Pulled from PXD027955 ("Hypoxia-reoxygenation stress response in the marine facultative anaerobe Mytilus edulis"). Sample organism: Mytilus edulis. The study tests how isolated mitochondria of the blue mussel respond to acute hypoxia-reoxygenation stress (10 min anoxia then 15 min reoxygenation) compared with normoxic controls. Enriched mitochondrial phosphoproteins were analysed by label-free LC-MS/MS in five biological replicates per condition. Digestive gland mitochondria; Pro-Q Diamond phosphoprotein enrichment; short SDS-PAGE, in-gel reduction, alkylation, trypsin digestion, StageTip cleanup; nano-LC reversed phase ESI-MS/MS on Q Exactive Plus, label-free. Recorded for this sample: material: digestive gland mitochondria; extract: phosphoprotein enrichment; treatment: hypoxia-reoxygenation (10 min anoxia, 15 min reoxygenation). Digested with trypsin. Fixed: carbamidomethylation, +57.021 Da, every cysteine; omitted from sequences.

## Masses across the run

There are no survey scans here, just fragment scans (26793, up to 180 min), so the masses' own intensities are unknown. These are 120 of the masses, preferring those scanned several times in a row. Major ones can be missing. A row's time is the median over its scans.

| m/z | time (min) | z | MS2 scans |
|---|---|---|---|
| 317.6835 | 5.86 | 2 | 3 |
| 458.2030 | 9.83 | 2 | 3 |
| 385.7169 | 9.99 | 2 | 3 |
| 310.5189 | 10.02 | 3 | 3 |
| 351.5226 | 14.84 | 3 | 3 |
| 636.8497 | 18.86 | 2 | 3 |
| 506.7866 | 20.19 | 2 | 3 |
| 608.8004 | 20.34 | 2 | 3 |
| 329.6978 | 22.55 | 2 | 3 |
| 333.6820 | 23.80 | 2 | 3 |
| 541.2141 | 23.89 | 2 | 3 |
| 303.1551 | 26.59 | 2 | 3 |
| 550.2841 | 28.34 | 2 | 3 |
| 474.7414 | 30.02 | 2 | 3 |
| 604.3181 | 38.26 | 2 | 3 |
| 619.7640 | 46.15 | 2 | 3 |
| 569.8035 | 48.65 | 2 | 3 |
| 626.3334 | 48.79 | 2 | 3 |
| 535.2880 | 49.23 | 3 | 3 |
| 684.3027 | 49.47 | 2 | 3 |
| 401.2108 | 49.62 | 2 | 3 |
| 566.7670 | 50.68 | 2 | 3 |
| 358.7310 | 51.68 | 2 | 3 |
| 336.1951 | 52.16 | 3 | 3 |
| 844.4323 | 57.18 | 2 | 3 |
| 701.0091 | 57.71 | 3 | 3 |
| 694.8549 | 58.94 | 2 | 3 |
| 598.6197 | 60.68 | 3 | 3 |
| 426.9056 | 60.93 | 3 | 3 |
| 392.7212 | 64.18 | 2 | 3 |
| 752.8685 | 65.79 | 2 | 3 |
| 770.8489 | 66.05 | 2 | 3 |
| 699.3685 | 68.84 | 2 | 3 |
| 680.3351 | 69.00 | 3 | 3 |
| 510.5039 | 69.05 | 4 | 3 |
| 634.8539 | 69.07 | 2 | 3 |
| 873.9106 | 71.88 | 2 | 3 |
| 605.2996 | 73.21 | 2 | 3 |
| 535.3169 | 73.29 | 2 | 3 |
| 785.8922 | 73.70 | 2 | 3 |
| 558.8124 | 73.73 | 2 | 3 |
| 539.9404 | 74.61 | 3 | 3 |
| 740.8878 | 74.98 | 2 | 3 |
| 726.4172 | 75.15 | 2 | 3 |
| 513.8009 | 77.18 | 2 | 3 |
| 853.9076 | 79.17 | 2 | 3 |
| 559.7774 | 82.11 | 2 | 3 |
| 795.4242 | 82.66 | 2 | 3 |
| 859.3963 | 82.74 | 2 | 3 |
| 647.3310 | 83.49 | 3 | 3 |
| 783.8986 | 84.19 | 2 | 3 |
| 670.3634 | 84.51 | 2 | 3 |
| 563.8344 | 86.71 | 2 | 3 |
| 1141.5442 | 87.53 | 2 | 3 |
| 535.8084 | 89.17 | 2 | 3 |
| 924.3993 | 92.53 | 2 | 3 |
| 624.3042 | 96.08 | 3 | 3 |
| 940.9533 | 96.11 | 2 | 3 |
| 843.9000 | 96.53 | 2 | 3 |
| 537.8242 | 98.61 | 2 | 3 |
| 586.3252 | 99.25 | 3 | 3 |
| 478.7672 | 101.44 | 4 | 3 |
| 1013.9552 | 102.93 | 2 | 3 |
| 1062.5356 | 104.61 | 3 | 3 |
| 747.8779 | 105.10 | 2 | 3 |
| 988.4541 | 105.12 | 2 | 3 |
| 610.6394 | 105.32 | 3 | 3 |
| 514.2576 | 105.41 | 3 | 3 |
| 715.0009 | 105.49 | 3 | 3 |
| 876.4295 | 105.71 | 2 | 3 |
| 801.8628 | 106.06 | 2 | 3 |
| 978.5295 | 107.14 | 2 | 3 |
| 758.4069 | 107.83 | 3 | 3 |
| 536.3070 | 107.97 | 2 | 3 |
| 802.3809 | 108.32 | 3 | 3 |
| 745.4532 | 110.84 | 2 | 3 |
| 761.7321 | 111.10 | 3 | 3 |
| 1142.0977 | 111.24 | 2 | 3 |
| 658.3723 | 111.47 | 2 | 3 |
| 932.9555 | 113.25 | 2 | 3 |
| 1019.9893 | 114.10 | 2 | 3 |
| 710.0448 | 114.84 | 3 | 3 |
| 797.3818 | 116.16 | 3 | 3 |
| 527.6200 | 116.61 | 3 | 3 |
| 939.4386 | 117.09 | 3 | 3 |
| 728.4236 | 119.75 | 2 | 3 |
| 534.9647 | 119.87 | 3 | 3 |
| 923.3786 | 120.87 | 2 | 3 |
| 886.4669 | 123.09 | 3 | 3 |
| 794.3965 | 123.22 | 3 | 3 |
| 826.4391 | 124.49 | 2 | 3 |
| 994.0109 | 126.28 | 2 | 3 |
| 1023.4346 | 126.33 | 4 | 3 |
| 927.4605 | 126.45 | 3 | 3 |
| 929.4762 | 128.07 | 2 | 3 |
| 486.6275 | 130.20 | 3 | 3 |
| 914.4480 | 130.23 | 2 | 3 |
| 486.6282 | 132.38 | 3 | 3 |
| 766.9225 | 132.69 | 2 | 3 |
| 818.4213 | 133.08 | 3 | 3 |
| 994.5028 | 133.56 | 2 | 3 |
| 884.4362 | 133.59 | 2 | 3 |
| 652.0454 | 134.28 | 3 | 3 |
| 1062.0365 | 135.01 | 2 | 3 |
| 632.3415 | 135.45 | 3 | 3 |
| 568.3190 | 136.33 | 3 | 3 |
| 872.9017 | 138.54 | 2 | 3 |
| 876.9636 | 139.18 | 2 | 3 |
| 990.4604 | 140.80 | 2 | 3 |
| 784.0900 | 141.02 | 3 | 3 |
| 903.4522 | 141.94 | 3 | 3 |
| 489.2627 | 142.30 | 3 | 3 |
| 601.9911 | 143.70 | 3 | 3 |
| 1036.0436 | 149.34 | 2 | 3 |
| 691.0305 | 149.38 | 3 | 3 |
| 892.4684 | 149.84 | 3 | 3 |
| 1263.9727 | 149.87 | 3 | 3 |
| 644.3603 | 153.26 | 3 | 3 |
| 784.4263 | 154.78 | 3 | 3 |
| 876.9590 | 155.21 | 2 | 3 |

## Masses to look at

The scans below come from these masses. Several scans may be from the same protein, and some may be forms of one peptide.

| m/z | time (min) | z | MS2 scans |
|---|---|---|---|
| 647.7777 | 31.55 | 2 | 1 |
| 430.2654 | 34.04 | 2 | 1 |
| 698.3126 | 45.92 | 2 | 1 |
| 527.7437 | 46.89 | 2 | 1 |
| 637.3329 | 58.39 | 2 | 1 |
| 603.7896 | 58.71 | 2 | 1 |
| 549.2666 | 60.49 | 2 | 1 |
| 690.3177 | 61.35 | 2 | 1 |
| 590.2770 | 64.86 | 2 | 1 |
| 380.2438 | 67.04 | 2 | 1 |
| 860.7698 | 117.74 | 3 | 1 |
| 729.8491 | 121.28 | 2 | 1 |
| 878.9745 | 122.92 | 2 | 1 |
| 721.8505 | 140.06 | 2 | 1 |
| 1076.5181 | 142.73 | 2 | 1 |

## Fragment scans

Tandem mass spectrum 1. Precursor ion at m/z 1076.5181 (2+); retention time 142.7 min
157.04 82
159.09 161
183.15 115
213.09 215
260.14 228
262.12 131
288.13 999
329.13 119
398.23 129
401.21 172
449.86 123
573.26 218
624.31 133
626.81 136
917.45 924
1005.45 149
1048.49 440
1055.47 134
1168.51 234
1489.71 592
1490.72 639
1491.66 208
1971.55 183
Best candidate: TWIFNPACIMPIDDASTAK at M+1
Assignment confidence: 0.90
Lower-ranked matches: none close
Protein: Poly [ADP-ribose] polymerase (MEDL_43402, A0A8S3TGB5)
Marked peaks: 159.09 [immonium W] | 260.14 [a2] | 262.12 [internal FN] | 288.13 [b2] | 329.13 [internal PAC] | 401.21 [b3] | 917.45 [y9] | 1048.49 [y10] | 1489.71 [y14] | 1490.72 [y14 isotope]

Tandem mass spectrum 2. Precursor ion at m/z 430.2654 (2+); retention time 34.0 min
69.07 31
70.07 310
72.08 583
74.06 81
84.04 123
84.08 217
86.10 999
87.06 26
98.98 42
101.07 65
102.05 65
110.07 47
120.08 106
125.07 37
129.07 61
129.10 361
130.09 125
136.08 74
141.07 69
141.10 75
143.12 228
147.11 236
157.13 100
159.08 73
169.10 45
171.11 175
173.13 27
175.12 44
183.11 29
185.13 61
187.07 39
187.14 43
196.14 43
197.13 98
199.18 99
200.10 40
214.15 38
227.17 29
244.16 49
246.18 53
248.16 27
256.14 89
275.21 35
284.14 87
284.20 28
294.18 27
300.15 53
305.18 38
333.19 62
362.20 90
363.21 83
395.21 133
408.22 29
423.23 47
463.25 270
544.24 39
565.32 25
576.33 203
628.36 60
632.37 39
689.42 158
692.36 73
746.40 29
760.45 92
Best candidate: VAIITGGTK
Assignment confidence: 0.99
Lower-ranked matches: none close
Protein: RDH13 (MEDL_62966, A0A8S3VAZ7)
Marked peaks: 72.08 [immonium V] | 74.06 [immonium T] | 84.08 [immonium K-NH3] | 86.10 [immonium L/I] | 129.10 [y1-H2O] | 130.09 [y1-NH3] | 141.07 [internal TG-H2O] | 143.12 [a2] | 147.11 [y1] | 157.13 [internal AI-CO] | 159.08 [internal TG] | 171.11 [b2] | 185.13 [internal AI] | 199.18 [internal II-CO] | 227.17 [internal II] | 248.16 [y2] | 284.20 [b3] | 305.18 [y3] | 362.20 [y4] | 463.25 [y5] | 576.33 [y6] | 689.42 [y7] | 760.45 [y8]

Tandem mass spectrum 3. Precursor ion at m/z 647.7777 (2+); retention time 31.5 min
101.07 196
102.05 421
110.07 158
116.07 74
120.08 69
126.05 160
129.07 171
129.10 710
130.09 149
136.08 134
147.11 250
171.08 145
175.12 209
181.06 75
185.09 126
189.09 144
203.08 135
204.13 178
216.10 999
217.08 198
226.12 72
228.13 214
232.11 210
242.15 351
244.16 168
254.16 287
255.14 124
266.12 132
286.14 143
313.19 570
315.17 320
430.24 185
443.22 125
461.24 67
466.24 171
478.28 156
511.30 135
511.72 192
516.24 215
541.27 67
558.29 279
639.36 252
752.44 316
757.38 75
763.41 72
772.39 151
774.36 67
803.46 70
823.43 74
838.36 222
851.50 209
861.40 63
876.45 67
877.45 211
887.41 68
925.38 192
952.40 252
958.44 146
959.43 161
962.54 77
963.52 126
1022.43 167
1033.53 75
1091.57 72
Best candidate: (ac)-TEPSTEM(ox)AGEGK
Assignment confidence: 0.99
Lower-ranked matches: none close
Protein: Synaptic vesicle membrane protein VAT-1,Synaptic vesicle membrane protein VAT-1 homolog-like,Synaptic vesicle membrane protein VAT-1 homolog (MEDL_11557, A0A8S3QJV3)
Marked peaks: 102.05 [immonium E] | 116.07 [a1] | 129.10 [y1-H2O] | 130.09 [y1-NH3] | 147.11 [y1] | 204.13 [y2] | 315.17 [y3-H2O] | 443.22 [y5-H2O] | 461.24 [y5] | 511.72 [y10++] | 774.36 [y8-CH4SO] | 838.36 [y8] | 861.40 [y9-CH4SO] | 925.38 [y9] | 958.44 [y10-CH4SO] | 1022.43 [y10]
Probably mixed in: TNVQVIGAHVQK (2+), giving 216.10 [b2] | 511.30 [y4] | 639.36 [y6] | 752.44 [y7] | 851.50 [y8]

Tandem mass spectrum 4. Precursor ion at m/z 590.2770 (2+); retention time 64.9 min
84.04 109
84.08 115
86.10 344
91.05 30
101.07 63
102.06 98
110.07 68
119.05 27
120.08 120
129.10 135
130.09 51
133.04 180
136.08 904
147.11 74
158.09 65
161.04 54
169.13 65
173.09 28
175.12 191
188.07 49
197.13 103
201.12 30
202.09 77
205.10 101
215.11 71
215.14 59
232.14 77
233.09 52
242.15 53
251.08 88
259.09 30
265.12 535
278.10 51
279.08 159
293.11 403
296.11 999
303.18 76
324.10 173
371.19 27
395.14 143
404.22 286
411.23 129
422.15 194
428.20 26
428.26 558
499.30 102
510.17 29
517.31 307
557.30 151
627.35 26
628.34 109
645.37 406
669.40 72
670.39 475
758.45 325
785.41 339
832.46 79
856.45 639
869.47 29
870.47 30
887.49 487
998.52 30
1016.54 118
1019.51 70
Best candidate: CYADLEPVGR
Assignment confidence: 0.99
Lower-ranked matches: none close
Protein: Mitochondrial inner membrane protease ATP23 (MEDL_23764, A0A8S3RN14)
Marked peaks: 84.04 [immonium E-H2O] | 86.10 [immonium L/I] | 102.06 [immonium E] | 133.04 [a1] | 136.08 [immonium Y] | 158.09 [y1-NH3] | 169.13 [internal PV-CO] | 175.12 [y1] | 197.13 [internal PV] | 215.11 [y2-NH3] | 232.14 [y2] | 296.11 [a2] | 324.10 [b2] | 395.14 [b3] | 411.23 [y4-NH3] | 428.26 [y4] | 510.17 [b4] | 557.30 [y5] | 670.39 [y6] | 785.41 [y7] | 856.45 [y8] | 1019.51 [y9]

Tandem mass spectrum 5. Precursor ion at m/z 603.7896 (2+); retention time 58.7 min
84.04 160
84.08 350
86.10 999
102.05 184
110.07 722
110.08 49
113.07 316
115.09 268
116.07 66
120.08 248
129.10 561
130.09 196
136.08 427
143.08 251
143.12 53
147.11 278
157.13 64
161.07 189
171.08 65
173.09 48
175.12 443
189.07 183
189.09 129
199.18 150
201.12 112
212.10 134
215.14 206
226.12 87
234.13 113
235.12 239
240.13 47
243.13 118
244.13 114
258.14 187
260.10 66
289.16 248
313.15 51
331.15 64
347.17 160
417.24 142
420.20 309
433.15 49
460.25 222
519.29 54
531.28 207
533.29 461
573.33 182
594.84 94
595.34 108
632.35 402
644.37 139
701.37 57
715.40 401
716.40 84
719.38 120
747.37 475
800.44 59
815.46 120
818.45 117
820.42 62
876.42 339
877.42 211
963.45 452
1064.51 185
Best candidate: AATSEDVLMGGR
Assignment confidence: 0.90
Lower-ranked matches: none close
Protein: SLC5A8_12 (MEDL_6296, A0A8S3Q8V9)
Marked peaks: 84.04 [immonium E-H2O] | 86.10 [immonium L/I] | 102.05 [immonium E] | 115.09 [a2] | 143.08 [b2] | 175.12 [y1] | 226.12 [b3-H2O] | 244.13 [b3] | 289.16 [y3] | 313.15 [b4-H2O] | 420.20 [y4] | 533.29 [y5] | 632.35 [y6] | 747.37 [y7] | 876.42 [y8] | 963.45 [y9] | 1064.51 [y10]

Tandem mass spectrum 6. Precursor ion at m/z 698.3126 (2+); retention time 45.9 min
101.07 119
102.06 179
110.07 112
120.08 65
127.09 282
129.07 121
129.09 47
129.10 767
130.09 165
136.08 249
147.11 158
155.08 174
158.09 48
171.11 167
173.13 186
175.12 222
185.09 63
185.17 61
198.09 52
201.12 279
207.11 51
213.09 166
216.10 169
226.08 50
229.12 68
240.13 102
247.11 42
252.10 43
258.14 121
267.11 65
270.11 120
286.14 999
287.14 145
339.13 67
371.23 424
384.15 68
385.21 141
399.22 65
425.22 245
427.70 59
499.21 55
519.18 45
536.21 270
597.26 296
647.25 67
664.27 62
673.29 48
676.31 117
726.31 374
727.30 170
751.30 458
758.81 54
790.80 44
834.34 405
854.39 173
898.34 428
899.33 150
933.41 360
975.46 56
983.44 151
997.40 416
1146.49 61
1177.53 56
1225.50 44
Best candidate: LGDIVM(ox)SQCNDK
Assignment confidence: 0.99
Lower-ranked matches: none close
Protein: Winged helix-turn-helix domain-containing protein (MEDL_20272, A0A8S3RBI2)
Marked peaks: 101.07 [immonium Q] | 129.10 [y1-H2O] | 130.09 [y1-NH3] | 147.11 [y1] | 171.11 [b2] | 258.14 [a3] | 286.14 [b3] | 371.23 [a4] | 385.21 [internal GDIV] | 399.22 [b4] | 499.21 [y8++] | 519.18 [y4-NH3] | 536.21 [y4] | 647.25 [y5-NH3] | 664.27 [y5] | 751.30 [y6] | 834.34 [y7-CH4SO] | 898.34 [y7] | 933.41 [y8-CH4SO] | 997.40 [y8]

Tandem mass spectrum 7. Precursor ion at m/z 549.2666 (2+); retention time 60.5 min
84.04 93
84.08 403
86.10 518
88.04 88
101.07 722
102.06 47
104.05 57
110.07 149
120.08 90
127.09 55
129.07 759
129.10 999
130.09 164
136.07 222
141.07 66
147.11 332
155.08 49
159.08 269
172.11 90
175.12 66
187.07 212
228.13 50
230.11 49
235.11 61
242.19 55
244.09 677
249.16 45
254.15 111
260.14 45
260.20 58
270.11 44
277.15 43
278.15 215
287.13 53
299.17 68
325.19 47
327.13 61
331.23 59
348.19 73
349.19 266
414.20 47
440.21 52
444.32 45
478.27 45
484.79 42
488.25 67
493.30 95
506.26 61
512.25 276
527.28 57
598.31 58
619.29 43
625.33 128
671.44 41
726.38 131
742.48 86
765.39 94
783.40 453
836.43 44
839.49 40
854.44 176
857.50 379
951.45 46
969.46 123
Best candidate: GADAGTLYAMK
Assignment confidence: 0.99
Lower-ranked matches: none close
Protein: non-specific serine/threonine protein kinase (MEDL_26216, A0A8S3RZG8)
Marked peaks: 84.08 [immonium K-NH3] | 86.10 [immonium L/I] | 88.04 [immonium D] | 101.07 [a2] | 104.05 [immonium M] | 129.07 [b2] | 129.10 [y1-H2O] | 130.09 [y1-NH3] | 136.07 [immonium Y] | 141.07 [internal GT-H2O] | 147.11 [y1] | 159.08 [internal GT] | 187.07 [internal AD] | 230.11 [internal AGT] | 235.11 [internal YA] | 244.09 [b3] | 249.16 [internal LY-CO] | 260.14 [y2-H2O] | 277.15 [internal LY] | 278.15 [y2] | 348.19 [internal LYA] | 349.19 [y3] | 512.25 [y4] | 625.33 [y5] | 726.38 [y6] | 765.39 [y7-H2O] | 783.40 [y7] | 836.43 [y8-H2O] | 854.44 [y8] | 951.45 [y9-H2O] | 969.46 [y9]
Probably mixed in: LKDALNLAIK (2+), giving 242.19 [b2] | 260.20 [y2] | 331.23 [y3] | 444.32 [y4] | 671.44 [y6] | 742.48 [y7] | 839.49 [b8] | 857.50 [y8]

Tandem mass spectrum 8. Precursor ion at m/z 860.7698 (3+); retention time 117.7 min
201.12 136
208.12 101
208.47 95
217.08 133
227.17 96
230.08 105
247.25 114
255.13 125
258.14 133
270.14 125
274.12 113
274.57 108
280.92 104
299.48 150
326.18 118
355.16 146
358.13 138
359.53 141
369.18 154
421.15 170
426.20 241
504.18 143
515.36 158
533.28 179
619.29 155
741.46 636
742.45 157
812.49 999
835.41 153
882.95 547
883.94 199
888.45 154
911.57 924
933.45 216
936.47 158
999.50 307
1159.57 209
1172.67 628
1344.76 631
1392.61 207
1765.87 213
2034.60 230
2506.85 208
Best candidate: ADNGLLMTPCYTANFVAPEVLKR
Assignment confidence: 0.90
Lower-ranked matches: none close
Protein: non-specific serine/threonine protein kinase (MEDL_26216, A0A8S3RZG8)
Marked peaks: 227.17 [internal LL] | 230.08 [internal DN] | 358.13 [b4] | 421.15 [internal PCY] | 515.36 [y4] | 741.46 [y6] | 812.49 [y7] | 882.95 [y15++] | 911.57 [y8] | 1172.67 [y10] | 1344.76 [y12]

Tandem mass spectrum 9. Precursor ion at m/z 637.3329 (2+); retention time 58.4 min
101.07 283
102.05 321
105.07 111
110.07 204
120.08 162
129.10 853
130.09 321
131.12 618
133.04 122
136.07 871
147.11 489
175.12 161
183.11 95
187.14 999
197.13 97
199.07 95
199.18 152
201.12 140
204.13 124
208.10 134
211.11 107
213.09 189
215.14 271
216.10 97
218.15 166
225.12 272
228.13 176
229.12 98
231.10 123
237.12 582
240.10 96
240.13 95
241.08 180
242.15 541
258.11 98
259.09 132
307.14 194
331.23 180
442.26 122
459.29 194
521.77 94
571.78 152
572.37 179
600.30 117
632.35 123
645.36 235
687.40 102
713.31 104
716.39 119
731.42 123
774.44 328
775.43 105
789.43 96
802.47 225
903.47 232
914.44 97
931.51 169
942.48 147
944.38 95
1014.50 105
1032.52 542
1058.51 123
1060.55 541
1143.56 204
Best candidate: LQEESDLQLAK
Assignment confidence: 0.99
Lower-ranked matches: none close
Protein: EIF3J (MEDL_37053, A0A8S3SYX5)
Marked peaks: 101.07 [immonium Q] | 102.05 [immonium E] | 129.10 [y1-H2O] | 130.09 [y1-NH3] | 147.11 [y1] | 201.12 [y2-NH3] | 218.15 [y2] | 225.12 [b2-NH3] | 242.15 [b2] | 331.23 [y3] | 442.26 [y4-NH3] | 459.29 [y4] | 571.78 [y10-H2O++] | 572.37 [y5] | 687.40 [y6] | 774.44 [y7] | 903.47 [y8] | 1014.50 [y9-H2O] | 1032.52 [y9] | 1143.56 [y10-NH3]
Probably mixed in: TIEEAVDEKIK (2+), giving 215.14 [b2] | 632.35 [y5] | 731.42 [y6] | 802.47 [y7] | 931.51 [y8] | 1060.55 [y9]

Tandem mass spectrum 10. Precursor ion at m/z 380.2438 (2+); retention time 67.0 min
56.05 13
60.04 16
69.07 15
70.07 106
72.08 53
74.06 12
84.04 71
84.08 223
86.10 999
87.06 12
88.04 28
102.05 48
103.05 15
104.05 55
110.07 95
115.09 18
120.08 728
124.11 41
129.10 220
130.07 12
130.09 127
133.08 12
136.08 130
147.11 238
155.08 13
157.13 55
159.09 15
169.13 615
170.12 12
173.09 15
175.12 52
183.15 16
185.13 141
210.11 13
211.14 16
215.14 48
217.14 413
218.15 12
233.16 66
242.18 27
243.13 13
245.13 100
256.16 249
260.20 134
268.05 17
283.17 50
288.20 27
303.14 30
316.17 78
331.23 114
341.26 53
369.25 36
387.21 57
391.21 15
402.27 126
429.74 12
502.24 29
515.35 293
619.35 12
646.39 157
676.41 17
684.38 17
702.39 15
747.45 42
Best candidate: LMLAALK
Assignment confidence: 0.99
Lower-ranked matches: none close
Protein: Mitochondrial inner membrane protease ATP23 (MEDL_23764, A0A8S3RN14)
Marked peaks: 84.08 [immonium K-NH3] | 86.10 [immonium L/I] | 104.05 [immonium M] | 129.10 [y1-H2O] | 130.09 [y1-NH3] | 147.11 [y1] | 157.13 [internal LA-CO] | 185.13 [internal LA] | 217.14 [a2] | 242.18 [y2-H2O] | 245.13 [b2] | 256.16 [internal LAA] | 260.20 [y2] | 316.17 [internal MLA] | 331.23 [y3] | 369.25 [internal LAAL] | 387.21 [internal MLAA] | 402.27 [y4] | 515.35 [y5] | 646.39 [y6]

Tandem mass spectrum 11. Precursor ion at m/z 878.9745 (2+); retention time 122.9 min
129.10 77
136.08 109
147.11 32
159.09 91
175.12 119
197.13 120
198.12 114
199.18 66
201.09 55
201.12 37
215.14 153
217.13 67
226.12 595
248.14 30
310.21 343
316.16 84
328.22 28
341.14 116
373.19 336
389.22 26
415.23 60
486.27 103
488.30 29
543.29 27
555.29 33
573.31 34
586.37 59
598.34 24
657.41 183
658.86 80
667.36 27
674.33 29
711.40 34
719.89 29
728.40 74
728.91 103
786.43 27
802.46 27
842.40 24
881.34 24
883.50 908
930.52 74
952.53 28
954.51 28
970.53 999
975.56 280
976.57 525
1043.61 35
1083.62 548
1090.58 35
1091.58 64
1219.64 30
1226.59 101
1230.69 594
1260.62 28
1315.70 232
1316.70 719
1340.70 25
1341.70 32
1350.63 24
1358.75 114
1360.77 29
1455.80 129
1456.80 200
Best candidate: LGMPQFLSPEAQGLLR
Assignment confidence: 0.99
Lower-ranked matches: none close
Protein: non-specific serine/threonine protein kinase (MEDL_26216, A0A8S3RZG8)
Marked peaks: 175.12 [y1] | 198.12 [internal PQ-CO] | 201.09 [internal EA] | 201.12 [internal LS] | 226.12 [internal PQ] | 373.19 [internal PQF] | 389.22 [internal QFL] | 486.27 [internal PQFL] | 573.31 [internal PQFLS] | 586.37 [y5] | 657.41 [y6] | 674.33 [b6] | 719.89 [y13-NH3++] | 728.40 [y13++] | 883.50 [y8] | 970.53 [y9] | 1083.62 [y10] | 1230.69 [y11] | 1358.75 [y12] | 1455.80 [y13] | 1456.80 [y13 isotope]

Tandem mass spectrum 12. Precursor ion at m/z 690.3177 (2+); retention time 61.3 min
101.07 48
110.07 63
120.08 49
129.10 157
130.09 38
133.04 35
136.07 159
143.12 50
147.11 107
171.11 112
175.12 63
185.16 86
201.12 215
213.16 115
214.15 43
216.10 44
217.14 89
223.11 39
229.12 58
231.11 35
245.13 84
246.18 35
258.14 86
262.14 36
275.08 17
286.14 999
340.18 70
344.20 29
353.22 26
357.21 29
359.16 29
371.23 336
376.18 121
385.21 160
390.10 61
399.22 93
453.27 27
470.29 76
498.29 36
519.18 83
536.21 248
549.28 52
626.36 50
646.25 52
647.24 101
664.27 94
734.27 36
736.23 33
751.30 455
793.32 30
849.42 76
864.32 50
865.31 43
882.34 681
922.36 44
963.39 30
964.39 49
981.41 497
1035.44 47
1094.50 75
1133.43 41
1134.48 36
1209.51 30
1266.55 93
Compared with scan 6, this peptide measures about 15.99 Da lighter. Recurring here: that scan's b2, b3, b4, y1, y4, y5 and y6. Moved by the same mass: scan 6's y7 to 882.34, y8 to 981.41.
Best candidate: LGDIVMSQCNDK
Assignment confidence: 0.99
Lower-ranked matches: none close
Protein: Winged helix-turn-helix domain-containing protein (MEDL_20272, A0A8S3RBI2)
Marked peaks: 101.07 [immonium Q] | 129.10 [y1-H2O] | 130.09 [y1-NH3] | 133.04 [immonium C(cam)] | 143.12 [a2] | 147.11 [y1] | 171.11 [b2] | 185.16 [internal IV-CO] | 201.12 [internal DI-CO] | 213.16 [internal IV] | 216.10 [internal SQ] | 229.12 [internal DI] | 231.11 [internal VM] | 258.14 [a3] | 262.14 [y2] | 275.08 [internal CN] | 286.14 [b3] | 344.20 [internal IVM] | 359.16 [y3-NH3] | 371.23 [a4] | 376.18 [y3] | 385.21 [internal GDIV] | 390.10 [internal CND] | 399.22 [b4] | 470.29 [a5] | 498.29 [b5] | 519.18 [y4-NH3] | 536.21 [y4] | 647.24 [y5-NH3] | 664.27 [y5] | 734.27 [y6-NH3] | 751.30 [y6] | 864.32 [y7-H2O] | 865.31 [y7-NH3] | 882.34 [y7] | 963.39 [y8-H2O] | 964.39 [y8-NH3] | 981.41 [y8] | 1094.50 [y9] | 1209.51 [y10] | 1266.55 [y11]

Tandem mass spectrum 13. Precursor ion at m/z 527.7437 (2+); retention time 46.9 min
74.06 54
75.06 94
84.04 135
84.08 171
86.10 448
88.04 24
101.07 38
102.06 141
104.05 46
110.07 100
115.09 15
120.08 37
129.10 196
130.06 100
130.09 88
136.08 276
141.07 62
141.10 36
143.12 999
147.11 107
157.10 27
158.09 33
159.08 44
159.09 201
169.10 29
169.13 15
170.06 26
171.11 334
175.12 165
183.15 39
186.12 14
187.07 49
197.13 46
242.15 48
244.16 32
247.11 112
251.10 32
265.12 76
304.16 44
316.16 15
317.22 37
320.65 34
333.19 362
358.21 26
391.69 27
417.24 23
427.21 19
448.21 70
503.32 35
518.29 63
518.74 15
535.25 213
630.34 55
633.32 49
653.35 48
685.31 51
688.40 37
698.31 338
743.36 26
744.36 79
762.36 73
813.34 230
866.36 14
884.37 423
Best candidate: GIADYSDGTR
Assignment confidence: 0.99
Lower-ranked matches: none close
Protein: Winged helix-turn-helix domain-containing protein (MEDL_20272, A0A8S3RBI2)
Marked peaks: 74.06 [immonium T] | 86.10 [immonium L/I] | 88.04 [immonium D] | 136.08 [immonium Y] | 141.07 [internal GT-H2O] | 143.12 [a2] | 158.09 [y1-NH3] | 159.08 [internal GT] | 171.11 [b2] | 175.12 [y1] | 187.07 [internal AD] | 242.15 [b3] | 251.10 [internal YS] | 316.16 [y3-NH3] | 333.19 [y3] | 448.21 [y4] | 518.74 [parent-H2O++] | 535.25 [y5] | 698.31 [y6] | 813.34 [y7] | 866.36 [y8-H2O] | 884.37 [y8]

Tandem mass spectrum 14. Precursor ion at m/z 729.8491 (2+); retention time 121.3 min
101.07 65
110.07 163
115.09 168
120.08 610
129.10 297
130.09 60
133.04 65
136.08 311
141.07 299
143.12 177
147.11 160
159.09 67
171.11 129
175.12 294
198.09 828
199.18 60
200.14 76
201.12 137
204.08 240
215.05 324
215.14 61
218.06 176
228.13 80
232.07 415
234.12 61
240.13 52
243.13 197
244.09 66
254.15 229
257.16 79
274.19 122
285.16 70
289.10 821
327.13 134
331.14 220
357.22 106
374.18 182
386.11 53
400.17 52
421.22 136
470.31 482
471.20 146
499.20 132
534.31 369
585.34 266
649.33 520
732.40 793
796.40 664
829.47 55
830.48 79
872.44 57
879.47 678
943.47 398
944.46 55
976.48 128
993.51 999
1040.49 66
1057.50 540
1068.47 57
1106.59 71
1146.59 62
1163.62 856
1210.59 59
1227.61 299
Best candidate: ACGLNFFDLM(ox)VR
Assignment confidence: 0.99
Lower-ranked matches: none close
Protein: Synaptic vesicle membrane protein VAT-1,Synaptic vesicle membrane protein VAT-1 homolog-like,Synaptic vesicle membrane protein VAT-1 homolog (MEDL_11557, A0A8S3QJV3)
Marked peaks: 120.08 [immonium F] | 133.04 [immonium C(cam)] | 175.12 [y1] | 204.08 [a2] | 232.07 [b2] | 257.16 [y2-NH3] | 274.19 [y2] | 285.16 [internal GLN] | 289.10 [b3] | 331.14 [internal CGL] | 421.22 [y3] | 470.31 [y4-CH4SO] | 499.20 [b5-NH3] | 534.31 [y4] | 585.34 [y5-CH4SO] | 649.33 [y5] | 732.40 [y6-CH4SO] | 796.40 [y6] | 879.47 [y7-CH4SO] | 943.47 [y7] | 993.51 [y8-CH4SO] | 1040.49 [y8-NH3] | 1057.50 [y8] | 1163.62 [y10-CH4SO] | 1210.59 [y10-NH3] | 1227.61 [y10]

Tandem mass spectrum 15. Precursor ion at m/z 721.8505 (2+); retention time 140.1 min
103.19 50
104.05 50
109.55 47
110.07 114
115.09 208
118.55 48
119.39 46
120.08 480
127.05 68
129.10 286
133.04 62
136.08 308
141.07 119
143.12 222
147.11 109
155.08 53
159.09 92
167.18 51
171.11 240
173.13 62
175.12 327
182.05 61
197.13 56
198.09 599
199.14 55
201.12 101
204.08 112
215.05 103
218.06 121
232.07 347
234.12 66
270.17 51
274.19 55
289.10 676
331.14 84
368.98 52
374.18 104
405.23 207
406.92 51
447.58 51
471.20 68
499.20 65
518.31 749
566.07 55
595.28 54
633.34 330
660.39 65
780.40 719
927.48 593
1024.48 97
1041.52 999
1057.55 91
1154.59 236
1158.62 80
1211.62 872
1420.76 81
Against scan 14, the neutral mass is about 16.00 Da lighter. Recurring here: that scan's b2, b3, y1 and y2. Shifted by that mass: that scan's y3 to 405.23, y4 to 518.31, y5 to 633.34, y6 to 780.40, y7 to 927.48.
Best candidate: ACGLNFFDLMVR
Assignment confidence: 0.99
Lower-ranked matches: none close
Protein: Synaptic vesicle membrane protein VAT-1,Synaptic vesicle membrane protein VAT-1 homolog-like,Synaptic vesicle membrane protein VAT-1 homolog (MEDL_11557, A0A8S3QJV3)
Marked peaks: 104.05 [immonium M] | 120.08 [immonium F] | 133.04 [immonium C(cam)] | 143.12 [internal GL-CO] | 171.11 [internal GL] | 175.12 [y1] | 204.08 [a2] | 218.06 [internal CG] | 232.07 [b2] | 274.19 [y2] | 289.10 [b3] | 331.14 [internal CGL] | 405.23 [y3] | 499.20 [b5-NH3] | 518.31 [y4] | 633.34 [y5] | 780.40 [y6] | 927.48 [y7] | 1024.48 [y8-NH3] | 1041.52 [y8] | 1211.62 [y10]

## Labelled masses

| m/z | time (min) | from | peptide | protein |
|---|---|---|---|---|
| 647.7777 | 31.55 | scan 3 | (ac)-TEPSTEM(ox)AGEGK | Synaptic vesicle membrane protein VAT-1,Synaptic vesicle membrane protein VAT-1 homolog-like,Synaptic vesicle membrane protein VAT-1 homolog (A0A8S3QJV3) |
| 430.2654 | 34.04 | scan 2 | VAIITGGTK | RDH13 (A0A8S3VAZ7) |
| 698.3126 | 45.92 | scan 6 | LGDIVM(ox)SQCNDK | Winged helix-turn-helix domain-containing protein (A0A8S3RBI2) |
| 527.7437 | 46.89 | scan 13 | GIADYSDGTR | Winged helix-turn-helix domain-containing protein (A0A8S3RBI2) |
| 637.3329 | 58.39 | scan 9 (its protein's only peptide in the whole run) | LQEESDLQLAK | EIF3J (A0A8S3SYX5) (rests on one peptide) |
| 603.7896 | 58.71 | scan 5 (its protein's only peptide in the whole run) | AATSEDVLMGGR | SLC5A8_12 (A0A8S3Q8V9) (rests on one peptide) |
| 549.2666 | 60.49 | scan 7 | GADAGTLYAMK | non-specific serine/threonine protein kinase (A0A8S3RZG8) |
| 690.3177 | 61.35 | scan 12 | LGDIVMSQCNDK | Winged helix-turn-helix domain-containing protein (A0A8S3RBI2) |
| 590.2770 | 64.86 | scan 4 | CYADLEPVGR | Mitochondrial inner membrane protease ATP23 (A0A8S3RN14) |
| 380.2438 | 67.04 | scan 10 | LMLAALK | Mitochondrial inner membrane protease ATP23 (A0A8S3RN14) |
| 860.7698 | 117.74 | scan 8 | ADNGLLMTPCYTANFVAPEVLKR | non-specific serine/threonine protein kinase (A0A8S3RZG8) |
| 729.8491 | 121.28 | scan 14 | ACGLNFFDLM(ox)VR | Synaptic vesicle membrane protein VAT-1,Synaptic vesicle membrane protein VAT-1 homolog-like,Synaptic vesicle membrane protein VAT-1 homolog (A0A8S3QJV3) |
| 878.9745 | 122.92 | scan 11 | LGMPQFLSPEAQGLLR | non-specific serine/threonine protein kinase (A0A8S3RZG8) |
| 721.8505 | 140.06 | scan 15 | ACGLNFFDLMVR | Synaptic vesicle membrane protein VAT-1,Synaptic vesicle membrane protein VAT-1 homolog-like,Synaptic vesicle membrane protein VAT-1 homolog (A0A8S3QJV3) |
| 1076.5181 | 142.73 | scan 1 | TWIFNPACIMPIDDASTAK at M+1 | Poly [ADP-ribose] polymerase (A0A8S3TGB5) |

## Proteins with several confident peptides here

- Scans 3, 14 and 15: 2 peptides of Synaptic vesicle membrane protein VAT-1,Synaptic vesicle membrane protein VAT-1 homolog-like,Synaptic vesicle membrane protein VAT-1 homolog (MEDL_11557, A0A8S3QJV3). These scans cover residues 2-13 and 61-72 of its 187 residues.
- Scans 4 and 10: 2 peptides of Mitochondrial inner membrane protease ATP23 (MEDL_23764, A0A8S3RN14). These scans cover residues 90-96 and 235-244 of its 270 residues.
- Scans 6, 12 and 13: 2 peptides of Winged helix-turn-helix domain-containing protein (MEDL_20272, A0A8S3RBI2). These scans cover residues 416-427 and 593-602 of its 635 residues.
- Scans 7, 8 and 11: 3 peptides of non-specific serine/threonine protein kinase (MEDL_26216, A0A8S3RZG8). These scans cover residues 81-91, 276-291 and 547-569 of its 656 residues.